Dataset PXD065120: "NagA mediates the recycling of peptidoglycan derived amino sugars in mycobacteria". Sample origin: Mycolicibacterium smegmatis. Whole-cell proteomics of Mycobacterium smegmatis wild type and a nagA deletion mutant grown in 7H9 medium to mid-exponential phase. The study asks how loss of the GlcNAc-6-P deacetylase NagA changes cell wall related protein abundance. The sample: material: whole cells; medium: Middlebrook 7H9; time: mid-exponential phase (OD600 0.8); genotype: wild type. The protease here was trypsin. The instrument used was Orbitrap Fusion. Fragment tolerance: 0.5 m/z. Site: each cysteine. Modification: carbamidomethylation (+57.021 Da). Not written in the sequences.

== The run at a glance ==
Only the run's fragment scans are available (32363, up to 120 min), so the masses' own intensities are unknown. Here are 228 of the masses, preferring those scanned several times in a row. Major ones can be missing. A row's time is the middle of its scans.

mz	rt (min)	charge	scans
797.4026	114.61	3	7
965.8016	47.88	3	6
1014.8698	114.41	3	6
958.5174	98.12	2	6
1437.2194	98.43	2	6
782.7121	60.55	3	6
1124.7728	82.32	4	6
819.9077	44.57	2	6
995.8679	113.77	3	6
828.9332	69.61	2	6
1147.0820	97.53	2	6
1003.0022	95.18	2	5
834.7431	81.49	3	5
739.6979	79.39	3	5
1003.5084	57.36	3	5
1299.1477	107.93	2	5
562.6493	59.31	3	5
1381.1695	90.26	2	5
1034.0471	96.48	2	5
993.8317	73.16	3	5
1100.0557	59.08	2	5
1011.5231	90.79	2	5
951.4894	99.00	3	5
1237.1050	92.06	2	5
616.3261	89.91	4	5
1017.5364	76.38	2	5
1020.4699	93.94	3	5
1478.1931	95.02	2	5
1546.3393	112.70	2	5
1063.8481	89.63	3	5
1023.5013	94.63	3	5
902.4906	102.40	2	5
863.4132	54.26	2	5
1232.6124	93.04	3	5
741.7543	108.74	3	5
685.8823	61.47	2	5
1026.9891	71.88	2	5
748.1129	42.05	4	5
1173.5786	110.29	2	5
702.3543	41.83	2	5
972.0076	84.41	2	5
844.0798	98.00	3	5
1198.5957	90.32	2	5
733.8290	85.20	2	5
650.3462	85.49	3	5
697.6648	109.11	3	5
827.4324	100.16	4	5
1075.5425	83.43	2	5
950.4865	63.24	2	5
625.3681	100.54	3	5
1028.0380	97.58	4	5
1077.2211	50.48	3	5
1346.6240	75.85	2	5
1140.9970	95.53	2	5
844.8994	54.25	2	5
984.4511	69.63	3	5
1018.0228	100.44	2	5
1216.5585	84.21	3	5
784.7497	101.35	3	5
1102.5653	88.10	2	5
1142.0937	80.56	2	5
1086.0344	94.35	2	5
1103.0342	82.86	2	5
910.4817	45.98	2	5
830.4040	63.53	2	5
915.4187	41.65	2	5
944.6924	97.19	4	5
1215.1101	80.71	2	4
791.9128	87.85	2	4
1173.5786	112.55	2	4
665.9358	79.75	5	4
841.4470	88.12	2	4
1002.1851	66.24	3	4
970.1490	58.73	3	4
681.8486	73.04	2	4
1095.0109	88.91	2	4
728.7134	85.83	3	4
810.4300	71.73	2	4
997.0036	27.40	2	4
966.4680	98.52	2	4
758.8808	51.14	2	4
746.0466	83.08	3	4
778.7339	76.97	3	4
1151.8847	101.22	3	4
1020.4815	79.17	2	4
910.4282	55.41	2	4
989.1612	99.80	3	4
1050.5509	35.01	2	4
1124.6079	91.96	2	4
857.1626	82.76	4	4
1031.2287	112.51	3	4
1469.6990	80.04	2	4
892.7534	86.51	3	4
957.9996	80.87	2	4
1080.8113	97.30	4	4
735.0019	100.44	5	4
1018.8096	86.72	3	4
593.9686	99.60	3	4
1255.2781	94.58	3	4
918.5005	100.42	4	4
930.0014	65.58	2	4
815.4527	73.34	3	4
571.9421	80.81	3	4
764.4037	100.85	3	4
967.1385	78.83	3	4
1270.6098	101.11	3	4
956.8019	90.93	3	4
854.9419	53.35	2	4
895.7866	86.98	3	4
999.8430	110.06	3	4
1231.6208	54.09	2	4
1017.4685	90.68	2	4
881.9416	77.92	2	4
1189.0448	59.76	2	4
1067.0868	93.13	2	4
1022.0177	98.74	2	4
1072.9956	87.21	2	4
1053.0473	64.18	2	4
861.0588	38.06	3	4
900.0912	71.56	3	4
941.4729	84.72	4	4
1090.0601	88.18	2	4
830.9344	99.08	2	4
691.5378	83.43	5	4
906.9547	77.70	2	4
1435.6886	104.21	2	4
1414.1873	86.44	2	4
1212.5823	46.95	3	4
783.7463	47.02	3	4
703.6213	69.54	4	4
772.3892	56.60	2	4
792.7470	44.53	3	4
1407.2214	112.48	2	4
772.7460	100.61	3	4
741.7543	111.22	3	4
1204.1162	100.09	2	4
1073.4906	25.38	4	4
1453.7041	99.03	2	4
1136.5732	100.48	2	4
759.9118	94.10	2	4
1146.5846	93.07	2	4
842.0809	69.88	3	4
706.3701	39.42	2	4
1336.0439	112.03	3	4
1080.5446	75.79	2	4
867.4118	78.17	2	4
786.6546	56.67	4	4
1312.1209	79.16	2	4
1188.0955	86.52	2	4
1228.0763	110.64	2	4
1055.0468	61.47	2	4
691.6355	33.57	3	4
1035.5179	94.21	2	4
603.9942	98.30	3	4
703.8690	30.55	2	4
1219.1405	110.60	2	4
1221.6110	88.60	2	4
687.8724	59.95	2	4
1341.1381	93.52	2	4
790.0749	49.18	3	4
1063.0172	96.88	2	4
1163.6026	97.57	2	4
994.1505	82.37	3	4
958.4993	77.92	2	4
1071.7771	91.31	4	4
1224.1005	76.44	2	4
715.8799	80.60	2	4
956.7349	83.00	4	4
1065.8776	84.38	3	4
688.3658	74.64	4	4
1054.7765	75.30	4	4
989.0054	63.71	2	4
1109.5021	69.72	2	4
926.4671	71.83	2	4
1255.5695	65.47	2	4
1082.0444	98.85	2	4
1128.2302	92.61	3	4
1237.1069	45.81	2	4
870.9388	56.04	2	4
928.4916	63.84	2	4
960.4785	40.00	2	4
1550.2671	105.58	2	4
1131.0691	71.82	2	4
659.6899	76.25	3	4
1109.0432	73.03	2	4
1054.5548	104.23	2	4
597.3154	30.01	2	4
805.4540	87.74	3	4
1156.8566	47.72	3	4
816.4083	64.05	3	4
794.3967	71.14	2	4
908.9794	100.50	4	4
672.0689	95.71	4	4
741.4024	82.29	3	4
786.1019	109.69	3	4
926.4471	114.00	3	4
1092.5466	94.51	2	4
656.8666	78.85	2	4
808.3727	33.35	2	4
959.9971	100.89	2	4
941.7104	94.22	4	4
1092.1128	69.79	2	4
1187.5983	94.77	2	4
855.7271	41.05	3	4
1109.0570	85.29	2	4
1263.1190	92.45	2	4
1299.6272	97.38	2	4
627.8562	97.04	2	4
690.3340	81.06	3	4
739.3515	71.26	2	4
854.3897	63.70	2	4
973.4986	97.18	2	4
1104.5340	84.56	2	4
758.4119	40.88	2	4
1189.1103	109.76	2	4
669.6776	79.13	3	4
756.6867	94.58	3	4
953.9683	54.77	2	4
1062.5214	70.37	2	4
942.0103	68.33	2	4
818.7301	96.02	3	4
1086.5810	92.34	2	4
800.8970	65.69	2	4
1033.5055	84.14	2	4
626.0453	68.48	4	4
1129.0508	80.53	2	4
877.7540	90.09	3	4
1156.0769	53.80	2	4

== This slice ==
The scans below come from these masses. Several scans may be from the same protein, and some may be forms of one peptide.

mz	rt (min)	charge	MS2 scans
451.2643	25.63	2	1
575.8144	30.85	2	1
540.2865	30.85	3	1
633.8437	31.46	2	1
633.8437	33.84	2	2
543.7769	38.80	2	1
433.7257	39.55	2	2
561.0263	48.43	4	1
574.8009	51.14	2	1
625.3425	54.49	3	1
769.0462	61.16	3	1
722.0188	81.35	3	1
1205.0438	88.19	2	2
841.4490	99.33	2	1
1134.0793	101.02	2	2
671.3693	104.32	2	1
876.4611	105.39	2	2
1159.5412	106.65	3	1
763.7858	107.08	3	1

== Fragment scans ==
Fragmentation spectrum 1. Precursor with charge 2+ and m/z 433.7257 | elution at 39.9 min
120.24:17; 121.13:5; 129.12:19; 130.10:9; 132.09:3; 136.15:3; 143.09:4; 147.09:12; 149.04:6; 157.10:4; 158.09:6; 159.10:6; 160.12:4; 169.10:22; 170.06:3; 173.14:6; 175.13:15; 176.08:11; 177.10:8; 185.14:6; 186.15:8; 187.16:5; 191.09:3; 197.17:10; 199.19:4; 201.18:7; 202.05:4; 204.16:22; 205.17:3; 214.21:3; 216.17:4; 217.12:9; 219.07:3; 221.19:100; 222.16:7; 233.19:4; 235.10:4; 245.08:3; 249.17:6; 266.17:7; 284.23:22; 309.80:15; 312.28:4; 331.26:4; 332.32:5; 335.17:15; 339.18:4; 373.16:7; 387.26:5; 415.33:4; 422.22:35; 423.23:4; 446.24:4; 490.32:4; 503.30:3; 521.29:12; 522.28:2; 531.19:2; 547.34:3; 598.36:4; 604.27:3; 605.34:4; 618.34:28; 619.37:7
Interpretation: TFPVSMGK
Certainty: very strong, 99%
Fragment matches: 221.19 is a2; 422.22 is y4; 618.34 is y6; 204.16 is y2; 129.12 is y1-H2O; 120.24 is F immonium; 335.17 is y3; 309.80 is y6(2+); 521.29 is y5; 147.09 is y1; 186.15 is y2-H2O; 619.37 is y6 iso1; 249.17 is b2; 423.23 is y4 iso1; 503.30 is y5-H2O; 522.28 is y5 iso1

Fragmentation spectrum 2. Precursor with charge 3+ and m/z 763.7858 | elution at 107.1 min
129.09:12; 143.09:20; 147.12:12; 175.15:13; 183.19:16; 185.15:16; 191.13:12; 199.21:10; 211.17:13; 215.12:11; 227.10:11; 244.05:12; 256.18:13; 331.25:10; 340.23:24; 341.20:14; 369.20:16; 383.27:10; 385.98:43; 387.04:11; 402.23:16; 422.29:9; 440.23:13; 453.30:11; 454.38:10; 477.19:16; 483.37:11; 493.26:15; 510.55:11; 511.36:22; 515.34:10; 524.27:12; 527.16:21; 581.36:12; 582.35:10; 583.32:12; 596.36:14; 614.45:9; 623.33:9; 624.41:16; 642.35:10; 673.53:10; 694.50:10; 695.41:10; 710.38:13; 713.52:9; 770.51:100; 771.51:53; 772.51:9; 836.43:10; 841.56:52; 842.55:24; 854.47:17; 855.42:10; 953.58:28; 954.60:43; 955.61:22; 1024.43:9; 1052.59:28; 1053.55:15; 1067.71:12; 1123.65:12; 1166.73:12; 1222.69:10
Interpretation: GIPLELAGESGVVLLAPGTLAALK
Certainty: very strong, 99%
Fragment matches: 770.51 is y8; 771.51 is y8 iso1; 841.56 is y9; 954.60 is y10; 385.98 is y8(2+); 842.55 is y9 iso1; 955.61 is y10 iso1; 143.09 is a2; 402.23 is y4; 129.09 is y1-H2O; 1067.71 is y11; 1123.65 is b12; 147.12 is y1; 1166.73 is y12; 515.34 is y5; 1222.69 is b13; 673.53 is y7; 331.25 is y3; 694.50 is b7; 623.33 is b6; 1024.43 is b11

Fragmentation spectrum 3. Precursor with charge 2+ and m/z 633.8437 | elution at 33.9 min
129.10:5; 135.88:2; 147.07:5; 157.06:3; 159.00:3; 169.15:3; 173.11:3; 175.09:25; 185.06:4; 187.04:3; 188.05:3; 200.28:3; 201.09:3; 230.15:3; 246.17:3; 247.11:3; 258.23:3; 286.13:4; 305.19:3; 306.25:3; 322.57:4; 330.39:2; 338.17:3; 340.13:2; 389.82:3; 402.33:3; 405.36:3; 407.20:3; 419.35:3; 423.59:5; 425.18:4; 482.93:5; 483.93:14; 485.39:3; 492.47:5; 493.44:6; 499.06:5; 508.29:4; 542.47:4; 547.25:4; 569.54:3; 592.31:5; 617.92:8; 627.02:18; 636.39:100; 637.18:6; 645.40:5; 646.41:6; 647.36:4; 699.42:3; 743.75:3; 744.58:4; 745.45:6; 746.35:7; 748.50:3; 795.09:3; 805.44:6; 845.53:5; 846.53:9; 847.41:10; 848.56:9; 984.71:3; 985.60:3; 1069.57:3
Interpretation: VRGPLLPDDER
Certainty: very weak, 35%
Alternatives: EGVHTVGELVAR [very weak, 25%]
Fragment matches, taking the likeliest candidate: 636.39 is b6; 175.09 is y1; 286.13 is y2-H2O; 157.06 is y1-H2O; 419.35 is y3

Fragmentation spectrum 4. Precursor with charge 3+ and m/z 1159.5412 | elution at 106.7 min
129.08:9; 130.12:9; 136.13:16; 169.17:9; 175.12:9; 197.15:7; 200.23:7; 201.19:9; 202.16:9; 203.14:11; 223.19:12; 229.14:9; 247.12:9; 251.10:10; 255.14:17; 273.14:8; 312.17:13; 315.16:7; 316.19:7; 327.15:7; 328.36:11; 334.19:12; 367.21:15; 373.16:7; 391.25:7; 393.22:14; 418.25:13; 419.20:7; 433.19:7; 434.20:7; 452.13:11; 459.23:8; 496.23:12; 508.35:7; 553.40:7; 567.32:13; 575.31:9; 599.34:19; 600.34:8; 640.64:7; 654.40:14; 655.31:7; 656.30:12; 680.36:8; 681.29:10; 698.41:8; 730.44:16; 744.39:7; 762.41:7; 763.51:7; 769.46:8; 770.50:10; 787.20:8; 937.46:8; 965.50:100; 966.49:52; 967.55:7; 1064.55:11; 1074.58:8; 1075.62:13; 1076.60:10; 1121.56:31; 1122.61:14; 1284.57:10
Interpretation: NGTYYVLEKFEDIVMDSSTYGVPVDSAEGYK
Certainty: strong, 90%
Fragment matches: 965.50 is y9; 966.49 is y9 iso1; 1121.56 is y11; 599.34 is b5; 255.14 is b3-H2O; 730.44 is b12(2+); 136.13 is Y immonium; 367.21 is y3; 1122.61 is y11 iso1; 654.40 is y6; 418.25 is b4-H2O; 567.32 is y5; 496.23 is y4; 1064.55 is y10; 1284.57 is y12; 681.29 is b6-NH3; 129.08 is y1-H2O; 769.46 is y7; 698.41 is b6; 787.20 is b13(2+); 680.36 is b6-H2O; 273.14 is b3; 600.34 is b5 iso1; 655.31 is y6 iso1

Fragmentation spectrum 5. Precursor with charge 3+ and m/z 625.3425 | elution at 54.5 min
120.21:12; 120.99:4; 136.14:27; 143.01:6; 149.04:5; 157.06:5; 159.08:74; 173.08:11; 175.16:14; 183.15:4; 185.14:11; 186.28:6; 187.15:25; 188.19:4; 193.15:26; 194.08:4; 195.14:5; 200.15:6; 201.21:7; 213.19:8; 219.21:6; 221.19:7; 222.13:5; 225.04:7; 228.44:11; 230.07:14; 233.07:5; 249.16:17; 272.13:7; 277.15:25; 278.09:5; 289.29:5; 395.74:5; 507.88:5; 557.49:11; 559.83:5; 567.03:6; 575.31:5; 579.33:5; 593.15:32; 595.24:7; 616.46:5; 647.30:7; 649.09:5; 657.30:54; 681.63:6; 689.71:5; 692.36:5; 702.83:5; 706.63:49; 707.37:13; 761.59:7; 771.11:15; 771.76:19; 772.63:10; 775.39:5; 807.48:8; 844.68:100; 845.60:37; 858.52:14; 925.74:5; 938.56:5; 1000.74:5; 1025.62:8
Interpretation: SVFEVQAVRPGETVTVR
Certainty: very strong, 99%
Fragment matches: 844.68 is y15(2+); 159.08 is a2; 657.30 is y12(2+); 706.63 is y13(2+); 593.15 is y11(2+); 187.15 is b2; 771.11 is y14(2+); 858.52 is y8; 175.16 is y1; 120.21 is F immonium; 557.49 is y10(2+) or b10(2+); 507.88 is y9(2+); 575.31 is y5

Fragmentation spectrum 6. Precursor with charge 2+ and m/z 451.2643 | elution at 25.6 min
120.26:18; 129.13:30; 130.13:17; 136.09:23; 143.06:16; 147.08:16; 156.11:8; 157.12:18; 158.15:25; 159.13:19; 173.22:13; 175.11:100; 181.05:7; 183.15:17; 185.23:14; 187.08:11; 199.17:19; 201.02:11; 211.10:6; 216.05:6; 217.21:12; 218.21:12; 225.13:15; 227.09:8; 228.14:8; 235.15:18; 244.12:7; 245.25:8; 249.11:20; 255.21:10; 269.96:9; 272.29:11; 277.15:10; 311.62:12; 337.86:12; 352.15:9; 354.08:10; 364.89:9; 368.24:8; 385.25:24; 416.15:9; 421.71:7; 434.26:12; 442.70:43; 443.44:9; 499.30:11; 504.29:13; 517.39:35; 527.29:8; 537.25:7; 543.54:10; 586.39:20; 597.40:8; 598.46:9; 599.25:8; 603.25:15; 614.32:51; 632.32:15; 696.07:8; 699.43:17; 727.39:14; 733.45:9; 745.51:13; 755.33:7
Interpretation: RLDASALR
Certainty: very strong, 99%
Fragment matches: 175.11 is y1; 614.32 is b6; 517.39 is y5; 129.13 is a1; 385.25 is b3; 157.12 is y1-H2O; 632.32 is y6; 727.39 is b7; 745.51 is y7; 499.30 is y5-H2O; 368.24 is b3-NH3

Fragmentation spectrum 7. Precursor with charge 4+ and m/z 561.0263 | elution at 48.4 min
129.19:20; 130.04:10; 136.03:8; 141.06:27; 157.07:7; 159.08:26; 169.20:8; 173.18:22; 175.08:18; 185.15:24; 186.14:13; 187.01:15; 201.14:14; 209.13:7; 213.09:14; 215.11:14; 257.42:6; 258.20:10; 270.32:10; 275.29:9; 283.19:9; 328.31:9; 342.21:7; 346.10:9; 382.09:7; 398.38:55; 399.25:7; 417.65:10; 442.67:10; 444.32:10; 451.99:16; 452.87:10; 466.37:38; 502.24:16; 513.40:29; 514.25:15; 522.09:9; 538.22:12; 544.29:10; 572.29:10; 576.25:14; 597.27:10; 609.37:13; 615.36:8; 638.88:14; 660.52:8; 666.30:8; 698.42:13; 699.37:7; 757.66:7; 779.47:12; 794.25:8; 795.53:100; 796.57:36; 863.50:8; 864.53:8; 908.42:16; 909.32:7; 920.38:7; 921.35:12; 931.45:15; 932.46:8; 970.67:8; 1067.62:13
Interpretation: ADDDPPHWFEHVPGKPQIR
Certainty: very strong, 99%
Fragment matches: 795.53 is y7; 398.38 is y7(2+) or y3-H2O; 796.57 is y7 iso1; 513.40 is y4; 159.08 is W immonium; 175.08 is y1; 187.01 is b2; 609.37 is y15(3+) or b16(3+); 698.42 is y6; 864.53 is y14(2+); 970.67 is y16(2+); 169.20 is b2-H2O; 699.37 is y6 iso1; 157.07 is y1-H2O; 257.42 is y4(2+)

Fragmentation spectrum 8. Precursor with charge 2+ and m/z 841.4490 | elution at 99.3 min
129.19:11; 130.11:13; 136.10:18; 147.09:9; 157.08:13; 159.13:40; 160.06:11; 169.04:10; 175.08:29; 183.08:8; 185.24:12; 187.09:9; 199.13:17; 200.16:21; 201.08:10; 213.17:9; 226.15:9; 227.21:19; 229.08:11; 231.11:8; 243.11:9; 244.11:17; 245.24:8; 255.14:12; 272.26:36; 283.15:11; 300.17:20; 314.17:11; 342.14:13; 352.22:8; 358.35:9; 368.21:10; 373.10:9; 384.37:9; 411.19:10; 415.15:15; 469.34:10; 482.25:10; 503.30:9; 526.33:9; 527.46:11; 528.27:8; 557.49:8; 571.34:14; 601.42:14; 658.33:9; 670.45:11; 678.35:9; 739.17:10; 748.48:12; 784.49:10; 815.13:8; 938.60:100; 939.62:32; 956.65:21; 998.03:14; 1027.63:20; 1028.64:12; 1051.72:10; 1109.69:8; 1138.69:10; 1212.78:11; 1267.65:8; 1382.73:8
Interpretation: WLDESIPALNGLTPR
Certainty: very strong, 99%
Fragment matches: 938.60 is y9; 272.26 is y2 or a2; 939.62 is y9 iso1; 175.08 is y1; 300.17 is b2; 415.15 is b3; 157.08 is y1-H2O; 255.14 is y2-NH3; 748.48 is y14(2+); 1138.69 is y11; 1051.72 is y10; 373.10 is y3; 1267.65 is y12

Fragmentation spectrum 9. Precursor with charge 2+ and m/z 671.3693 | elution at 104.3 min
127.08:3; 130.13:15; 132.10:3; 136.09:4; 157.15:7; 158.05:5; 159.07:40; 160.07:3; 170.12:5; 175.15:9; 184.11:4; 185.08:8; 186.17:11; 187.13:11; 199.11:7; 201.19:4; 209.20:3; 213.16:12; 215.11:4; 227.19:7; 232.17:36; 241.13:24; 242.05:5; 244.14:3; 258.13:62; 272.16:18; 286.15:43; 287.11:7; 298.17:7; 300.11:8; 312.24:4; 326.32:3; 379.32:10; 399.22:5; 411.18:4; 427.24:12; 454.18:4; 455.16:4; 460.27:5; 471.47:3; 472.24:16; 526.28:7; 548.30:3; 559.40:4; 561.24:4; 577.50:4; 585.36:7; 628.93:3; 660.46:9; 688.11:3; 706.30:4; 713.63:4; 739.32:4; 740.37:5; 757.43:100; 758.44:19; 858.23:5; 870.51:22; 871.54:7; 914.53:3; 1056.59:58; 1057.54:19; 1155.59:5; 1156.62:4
Interpretation: WVWLPTVLDGR
Certainty: very strong, 99%
Fragment matches: 757.43 is y7; 258.13 is a2; 1056.59 is y9; 286.15 is b2; 232.17 is y2; 870.51 is y8; 1057.54 is y9 iso1; 758.44 is y7 iso1; 472.24 is b3; 427.24 is y8-H2O(2+) or y8-NH3(2+); 379.32 is y7(2+); 660.46 is y6; 175.15 is y1; 157.15 is y1-H2O; 585.36 is b4; 871.54 is y8 iso1; 740.37 is y7-NH3; 1155.59 is y10; 460.27 is y4; 559.40 is y5; 739.32 is y7-H2O; 1156.62 is y10 iso1; 454.18 is b3-H2O; 215.11 is y2-NH3

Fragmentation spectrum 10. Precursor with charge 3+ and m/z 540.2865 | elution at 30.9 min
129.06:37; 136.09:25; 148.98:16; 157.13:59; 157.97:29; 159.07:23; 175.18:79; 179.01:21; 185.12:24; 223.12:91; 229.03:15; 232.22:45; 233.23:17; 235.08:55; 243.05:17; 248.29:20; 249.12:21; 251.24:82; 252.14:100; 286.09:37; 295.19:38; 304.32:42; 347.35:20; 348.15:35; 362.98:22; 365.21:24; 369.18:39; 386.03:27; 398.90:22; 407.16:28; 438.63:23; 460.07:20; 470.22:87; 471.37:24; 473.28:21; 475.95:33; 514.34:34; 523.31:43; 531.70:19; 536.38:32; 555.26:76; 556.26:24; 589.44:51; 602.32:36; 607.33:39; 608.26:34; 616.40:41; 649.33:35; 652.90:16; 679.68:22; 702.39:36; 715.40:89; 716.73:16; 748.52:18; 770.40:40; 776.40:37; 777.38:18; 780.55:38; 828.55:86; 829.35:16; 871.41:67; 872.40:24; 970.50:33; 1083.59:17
Interpretation: HLGVELVTYHTGHR
Certainty: very strong, 99%
Fragment matches: 223.12 is a2; 470.22 is y4; 251.24 is b2; 175.18 is y1; 871.41 is y7; 157.13 is y1-H2O; 304.32 is y5(2+); 770.40 is y6; 607.33 is y5; 369.18 is y3; 649.33 is b6; 970.50 is y8; 536.38 is b5; 407.16 is b4; 136.09 is Y immonium; 471.37 is y4 iso1; 872.40 is y7 iso1; 185.12 is y3(2+); 748.52 is b7; 1083.59 is y9

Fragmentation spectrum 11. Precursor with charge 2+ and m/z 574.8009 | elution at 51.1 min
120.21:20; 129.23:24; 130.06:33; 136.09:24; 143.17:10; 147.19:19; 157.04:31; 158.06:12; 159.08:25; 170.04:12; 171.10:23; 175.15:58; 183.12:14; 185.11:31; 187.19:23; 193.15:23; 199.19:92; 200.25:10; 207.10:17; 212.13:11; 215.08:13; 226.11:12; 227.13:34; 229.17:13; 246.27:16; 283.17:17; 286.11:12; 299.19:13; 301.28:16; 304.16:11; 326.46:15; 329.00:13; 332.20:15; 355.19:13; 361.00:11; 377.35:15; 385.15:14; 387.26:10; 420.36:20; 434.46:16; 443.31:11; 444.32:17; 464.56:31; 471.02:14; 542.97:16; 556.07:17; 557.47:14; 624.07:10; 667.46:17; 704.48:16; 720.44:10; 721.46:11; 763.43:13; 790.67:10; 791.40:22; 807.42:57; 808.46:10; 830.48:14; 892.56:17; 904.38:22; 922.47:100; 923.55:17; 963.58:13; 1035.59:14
Interpretation: LLDSFPATER
Certainty: very strong, 99%
Fragment matches: 922.47 is y8; 199.19 is a2; 175.15 is y1; 807.42 is y7; 227.13 is b2; 157.04 is y1-H2O; 120.21 is F immonium; 923.55 is y8 iso1; 1035.59 is y9; 361.00 is y6(2+); 304.16 is y2; 387.26 is y3-H2O; 720.44 is y6; 808.46 is y7 iso1

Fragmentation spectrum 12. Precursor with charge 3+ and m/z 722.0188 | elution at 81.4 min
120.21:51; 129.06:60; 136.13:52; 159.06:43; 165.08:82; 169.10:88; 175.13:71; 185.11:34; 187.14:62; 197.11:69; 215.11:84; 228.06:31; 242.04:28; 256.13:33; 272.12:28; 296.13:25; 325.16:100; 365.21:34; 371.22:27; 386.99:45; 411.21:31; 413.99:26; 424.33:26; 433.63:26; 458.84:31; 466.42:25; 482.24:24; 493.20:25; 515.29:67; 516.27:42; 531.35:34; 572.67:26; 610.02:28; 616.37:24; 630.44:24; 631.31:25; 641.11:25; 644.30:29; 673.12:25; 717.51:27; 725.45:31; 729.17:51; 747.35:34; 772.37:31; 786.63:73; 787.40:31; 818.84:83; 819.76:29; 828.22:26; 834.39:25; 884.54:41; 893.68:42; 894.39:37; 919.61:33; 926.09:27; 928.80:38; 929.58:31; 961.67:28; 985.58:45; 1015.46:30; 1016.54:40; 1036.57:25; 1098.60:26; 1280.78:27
Interpretation: DWAHTAVGDLITHTDEINR
Certainty: strong, 90%
Fragment matches: 175.13 is y1; 985.58 is y8; 159.06 is W immonium; 884.54 is y7; 747.35 is y6; 531.35 is y4; 272.12 is y2-NH3; 1280.78 is b12; 828.22 is y15(2+); 1098.60 is y9; 641.11 is b12(2+); 493.20 is y8(2+) or b4-NH3; 482.24 is a4

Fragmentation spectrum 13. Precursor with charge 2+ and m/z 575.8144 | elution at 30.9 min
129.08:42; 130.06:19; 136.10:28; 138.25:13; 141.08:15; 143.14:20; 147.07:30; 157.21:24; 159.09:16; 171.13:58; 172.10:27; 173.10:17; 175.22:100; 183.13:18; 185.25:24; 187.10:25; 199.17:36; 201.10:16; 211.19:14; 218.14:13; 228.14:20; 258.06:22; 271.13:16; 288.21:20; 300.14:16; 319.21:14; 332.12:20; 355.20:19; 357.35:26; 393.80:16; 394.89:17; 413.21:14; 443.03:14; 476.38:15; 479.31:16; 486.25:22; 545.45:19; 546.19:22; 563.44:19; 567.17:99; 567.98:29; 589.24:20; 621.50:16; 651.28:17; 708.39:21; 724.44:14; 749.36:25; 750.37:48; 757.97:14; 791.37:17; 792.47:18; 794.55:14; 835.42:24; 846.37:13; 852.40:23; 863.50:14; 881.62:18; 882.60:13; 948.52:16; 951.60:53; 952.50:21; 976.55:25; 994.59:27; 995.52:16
Interpretation: RAEETYLLR
Certainty: very strong, 99%
Fragment matches: 175.22 is y1; 567.17 is p-H2O(2+); 750.37 is b6; 129.08 is a1; 136.10 is Y immonium; 994.59 is y8; 357.35 is b3; 976.55 is b8; 157.21 is y1-H2O; 486.25 is b4; 228.14 is b2; 288.21 is y2; 995.52 is y8 iso1; 211.19 is b2-NH3; 794.55 is y6; 863.50 is b7

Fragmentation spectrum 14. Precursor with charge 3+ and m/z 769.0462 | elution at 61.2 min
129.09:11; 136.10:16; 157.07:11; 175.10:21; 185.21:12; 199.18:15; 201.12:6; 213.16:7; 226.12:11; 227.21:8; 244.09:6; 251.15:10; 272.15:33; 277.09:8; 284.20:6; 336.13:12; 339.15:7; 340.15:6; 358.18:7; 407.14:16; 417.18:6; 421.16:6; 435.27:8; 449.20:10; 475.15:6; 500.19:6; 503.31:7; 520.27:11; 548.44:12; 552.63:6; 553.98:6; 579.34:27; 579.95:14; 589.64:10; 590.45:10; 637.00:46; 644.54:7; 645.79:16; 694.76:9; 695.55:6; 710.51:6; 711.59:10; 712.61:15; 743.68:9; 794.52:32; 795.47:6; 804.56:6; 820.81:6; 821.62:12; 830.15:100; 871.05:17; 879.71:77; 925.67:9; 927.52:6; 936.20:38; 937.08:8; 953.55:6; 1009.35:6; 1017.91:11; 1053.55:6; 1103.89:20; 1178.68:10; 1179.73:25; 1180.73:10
Interpretation: VGDYLVATVDDSTHQMEIRR
Certainty: very strong, 99%
Fragment matches: 830.15 is y14(2+); 879.71 is y15(2+); 637.00 is y10(2+); 936.20 is y16(2+); 272.15 is b3; 794.52 is y13(2+); 579.34 is y9(2+); 175.10 is y1; 1103.89 is y19(2+); 136.10 is Y immonium; 407.14 is a4; 548.44 is b5; 157.07 is b2; 129.09 is a2; 1017.91 is y17(2+); 520.27 is a5; 743.68 is y12(2+); 694.76 is y11(2+); 435.27 is b4; 244.09 is a3; 1053.55 is y8-NH3

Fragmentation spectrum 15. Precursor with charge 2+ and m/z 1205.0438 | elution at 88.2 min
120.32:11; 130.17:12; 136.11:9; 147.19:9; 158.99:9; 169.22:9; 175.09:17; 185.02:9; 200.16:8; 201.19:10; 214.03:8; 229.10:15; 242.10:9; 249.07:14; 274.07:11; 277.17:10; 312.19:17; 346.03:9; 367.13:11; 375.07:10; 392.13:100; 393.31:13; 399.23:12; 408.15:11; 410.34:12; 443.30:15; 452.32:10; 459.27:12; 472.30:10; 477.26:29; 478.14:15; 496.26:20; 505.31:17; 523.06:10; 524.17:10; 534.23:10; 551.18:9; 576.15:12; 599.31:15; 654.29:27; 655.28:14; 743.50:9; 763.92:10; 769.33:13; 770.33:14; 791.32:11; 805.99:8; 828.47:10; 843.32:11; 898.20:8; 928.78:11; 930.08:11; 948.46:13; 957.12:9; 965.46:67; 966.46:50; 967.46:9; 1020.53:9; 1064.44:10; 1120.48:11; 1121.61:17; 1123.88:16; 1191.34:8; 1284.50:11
Relative to scan 4, the neutral mass is about 1067.53 Da lighter. Shared peaks include that scan's y3, y4, y6, y7, y9, y10, y11 and y12.
Interpretation: FEDIVMDSSTYGVPVDSAEGYK
Certainty: very strong, 99%
Fragment matches: 392.13 is b3; 965.46 is y9; 966.46 is y9 iso1; 477.26 is a4; 654.29 is y6; 496.26 is y4; 505.31 is b4; 1121.61 is y11; 249.07 is a2; 655.28 is y6 iso1; 948.46 is y9-NH3; 393.31 is b3 iso1; 769.33 is y7; 1284.50 is y12; 367.13 is y3; 277.17 is b2; 1064.44 is y10; 147.19 is y1; 136.11 is Y immonium

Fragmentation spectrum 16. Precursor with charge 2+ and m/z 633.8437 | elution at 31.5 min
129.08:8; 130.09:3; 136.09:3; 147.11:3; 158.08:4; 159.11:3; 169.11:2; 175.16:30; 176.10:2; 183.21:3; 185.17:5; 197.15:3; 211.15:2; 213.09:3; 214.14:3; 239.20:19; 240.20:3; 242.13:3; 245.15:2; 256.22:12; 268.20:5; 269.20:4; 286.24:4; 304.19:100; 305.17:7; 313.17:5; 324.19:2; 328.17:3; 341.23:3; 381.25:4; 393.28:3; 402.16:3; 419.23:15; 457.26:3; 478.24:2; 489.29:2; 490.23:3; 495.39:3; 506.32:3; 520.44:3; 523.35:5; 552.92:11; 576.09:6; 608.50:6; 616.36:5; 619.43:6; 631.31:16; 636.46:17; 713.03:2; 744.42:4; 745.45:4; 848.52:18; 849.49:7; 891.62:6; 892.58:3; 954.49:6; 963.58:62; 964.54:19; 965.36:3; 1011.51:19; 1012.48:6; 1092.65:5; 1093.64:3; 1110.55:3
Interpretation: VRGPLLPDDER
Certainty: very strong, 99%
Fragment matches: 304.19 is y2; 963.58 is b9; 175.16 is y1; 1011.51 is y9; 239.20 is b2-NH3; 964.54 is b9 iso1; 848.52 is b8; 636.46 is b6; 631.31 is y5; 419.23 is y3; 256.22 is b2; 849.49 is b8 iso1; 608.50 is a6; 954.49 is y8; 1012.48 is y9 iso1; 619.43 is b6-NH3; 523.35 is b5; 313.17 is b3; 1092.65 is b10; 286.24 is y2-H2O; 158.08 is y1-NH3; 744.42 is y6; 393.28 is b4-NH3; 495.39 is a5; 1093.64 is b10 iso1; 402.16 is y3-NH3

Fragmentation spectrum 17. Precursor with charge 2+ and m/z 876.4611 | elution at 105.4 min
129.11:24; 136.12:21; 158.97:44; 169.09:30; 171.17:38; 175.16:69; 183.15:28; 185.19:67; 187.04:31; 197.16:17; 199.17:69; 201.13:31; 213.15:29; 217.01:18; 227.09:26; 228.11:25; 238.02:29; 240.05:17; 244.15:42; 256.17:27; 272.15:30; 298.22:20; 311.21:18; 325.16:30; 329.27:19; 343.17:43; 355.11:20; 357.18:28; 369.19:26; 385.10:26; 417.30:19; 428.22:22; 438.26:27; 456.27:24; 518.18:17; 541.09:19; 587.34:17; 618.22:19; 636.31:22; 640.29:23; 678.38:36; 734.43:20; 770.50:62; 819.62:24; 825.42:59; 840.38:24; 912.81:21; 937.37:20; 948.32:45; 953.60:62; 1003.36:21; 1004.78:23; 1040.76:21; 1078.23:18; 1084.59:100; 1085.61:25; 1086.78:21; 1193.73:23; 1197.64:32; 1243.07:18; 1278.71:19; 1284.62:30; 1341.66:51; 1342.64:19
Interpretation: VLPTGSIMQFFGGIER
Certainty: very strong, 99%
Fragment matches: 1084.59 is y9; 175.16 is y1; 185.19 is a2; 770.50 is y14(2+); 953.60 is y8; 825.42 is y7; 1341.66 is y12; 678.38 is y6; 1197.64 is y10; 1284.62 is y11; 213.15 is b2; 1085.61 is y9 iso1; 456.27 is y4-H2O; 1278.71 is b12; 1342.64 is y12 iso1; 417.30 is y3

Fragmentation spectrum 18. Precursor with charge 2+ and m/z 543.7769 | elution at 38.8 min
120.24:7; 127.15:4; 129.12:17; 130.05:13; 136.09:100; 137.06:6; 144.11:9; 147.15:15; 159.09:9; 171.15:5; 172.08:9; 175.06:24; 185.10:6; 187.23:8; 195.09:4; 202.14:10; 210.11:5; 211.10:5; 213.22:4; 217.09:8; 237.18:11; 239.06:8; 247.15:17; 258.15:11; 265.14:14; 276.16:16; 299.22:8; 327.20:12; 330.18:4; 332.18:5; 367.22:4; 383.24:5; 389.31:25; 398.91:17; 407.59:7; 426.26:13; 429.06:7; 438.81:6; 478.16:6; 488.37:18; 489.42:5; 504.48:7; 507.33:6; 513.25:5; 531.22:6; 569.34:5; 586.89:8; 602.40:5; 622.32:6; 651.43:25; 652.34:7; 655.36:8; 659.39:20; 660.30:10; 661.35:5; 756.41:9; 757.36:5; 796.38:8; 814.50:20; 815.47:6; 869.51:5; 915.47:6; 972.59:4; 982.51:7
Interpretation: NGTYYVLEK
Certainty: very strong, 99%
Fragment matches: 136.09 is Y immonium; 651.43 is y5; 389.31 is y3; 814.50 is y6; 488.37 is y4; 398.91 is y6-H2O(2+); 129.12 is y1-H2O; 276.16 is y2; 147.15 is y1; 258.15 is y2-H2O; 172.08 is b2; 144.11 is a2; 796.38 is y6-H2O; 652.34 is y5 iso1; 915.47 is y7; 815.47 is y6 iso1; 489.42 is y4 iso1; 972.59 is y8

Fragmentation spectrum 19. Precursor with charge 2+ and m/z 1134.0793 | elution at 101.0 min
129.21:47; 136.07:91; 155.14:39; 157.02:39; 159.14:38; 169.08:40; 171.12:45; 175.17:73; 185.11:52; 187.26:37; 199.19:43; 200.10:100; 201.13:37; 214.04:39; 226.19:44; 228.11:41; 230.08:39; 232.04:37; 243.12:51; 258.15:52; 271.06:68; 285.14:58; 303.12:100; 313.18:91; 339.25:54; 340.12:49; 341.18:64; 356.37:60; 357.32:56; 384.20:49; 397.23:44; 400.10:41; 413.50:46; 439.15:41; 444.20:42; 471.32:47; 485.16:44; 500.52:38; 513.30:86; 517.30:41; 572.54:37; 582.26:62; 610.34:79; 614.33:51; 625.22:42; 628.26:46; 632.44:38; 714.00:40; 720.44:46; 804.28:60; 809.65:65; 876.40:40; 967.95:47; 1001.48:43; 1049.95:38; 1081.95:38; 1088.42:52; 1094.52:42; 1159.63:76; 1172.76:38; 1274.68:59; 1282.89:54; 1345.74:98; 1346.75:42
Interpretation: AGAALENPVVADALVEETVDAGR
Certainty: very strong, 99%
Fragment matches: 303.12 is y3; 200.10 is b3; 1345.74 is y13; 513.30 is b6; 610.34 is b7-NH3; 1159.63 is y11; 175.17 is y1; 271.06 is b4; 1274.68 is y12; 384.20 is b5; 129.21 is b2; 1346.75 is y13 iso1; 517.30 is y5; 876.40 is y8; 232.04 is y2

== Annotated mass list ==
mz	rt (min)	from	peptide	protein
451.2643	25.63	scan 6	RLDASALR	Dihydroxyacetone kinase (A0QV04)
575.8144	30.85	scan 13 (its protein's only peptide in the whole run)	RAEETYLLR	Transcriptional regulator, GntR family protein (A0R5T0) (rests on one peptide)
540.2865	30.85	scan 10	HLGVELVTYHTGHR	Dihydroxyacetone kinase (A0QV04)
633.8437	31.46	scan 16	VRGPLLPDDER	SEC-C motif domain protein (I7FFT2)
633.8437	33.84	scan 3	VRGPLLPDDER (only a guess)	SEC-C motif domain protein (I7FFT2), if the peptide is right
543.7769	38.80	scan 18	NGTYYVLEK	ErfK/YbiS/YcfS/YnhG family protein (I7FVU1)
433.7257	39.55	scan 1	TFPVSMGK	ErfK/YbiS/YcfS/YnhG family protein (I7FVU1)
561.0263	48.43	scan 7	ADDDPPHWFEHVPGKPQIR	SEC-C motif domain protein (I7FFT2)
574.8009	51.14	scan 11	LLDSFPATER	SEC-C motif domain protein (I7FFT2)
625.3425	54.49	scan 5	SVFEVQAVRPGETVTVR	SEC-C motif domain protein (I7FFT2)
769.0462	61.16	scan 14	VGDYLVATVDDSTHQMEIRR	ErfK/YbiS/YcfS/YnhG family protein (I7FVU1)
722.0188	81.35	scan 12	DWAHTAVGDLITHTDEINR	Dihydroxyacetone kinase (A0QV04)
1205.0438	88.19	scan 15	FEDIVMDSSTYGVPVDSAEGYK	ErfK/YbiS/YcfS/YnhG family protein (I7FVU1)
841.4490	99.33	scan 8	WLDESIPALNGLTPR	SEC-C motif domain protein (I7FFT2)
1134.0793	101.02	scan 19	AGAALENPVVADALVEETVDAGR	SEC-C motif domain protein (I7FFT2)
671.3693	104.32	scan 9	WVWLPTVLDGR	SEC-C motif domain protein (I7FFT2)
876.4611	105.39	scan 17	VLPTGSIMQFFGGIER	SEC-C motif domain protein (I7FFT2)
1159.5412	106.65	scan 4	NGTYYVLEKFEDIVMDSSTYGVPVDSAEGYK	ErfK/YbiS/YcfS/YnhG family protein (I7FVU1)
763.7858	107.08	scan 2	GIPLELAGESGVVLLAPGTLAALK	SEC-C motif domain protein (I7FFT2)

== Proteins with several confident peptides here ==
- Scans 1, 4, 14, 15 and 18: 5 peptides of ErfK/YbiS/YcfS/YnhG family protein (MSMEI_0226, I7FVU1). These scans cover residues 202-221, 228-235 and 244-274 of its 352 residues.
- Scans 2, 5, 7, 8, 9, 11, 16, 17 and 19: 9 peptides of SEC-C motif domain protein (MSMEI_1247, I7FFT2). These scans cover residues 54-64, 123-146, 285-307, 507-517, 529-545, 574-589, 654-672, 749-763 and 778-787 of its 801 residues. Scan 3 may belong here too.
- Scans 6, 10 and 12: 3 peptides of Dihydroxyacetone kinase (MSMEG_2402, A0QV04). These scans cover residues 5-31 and 532-545 of its 554 residues.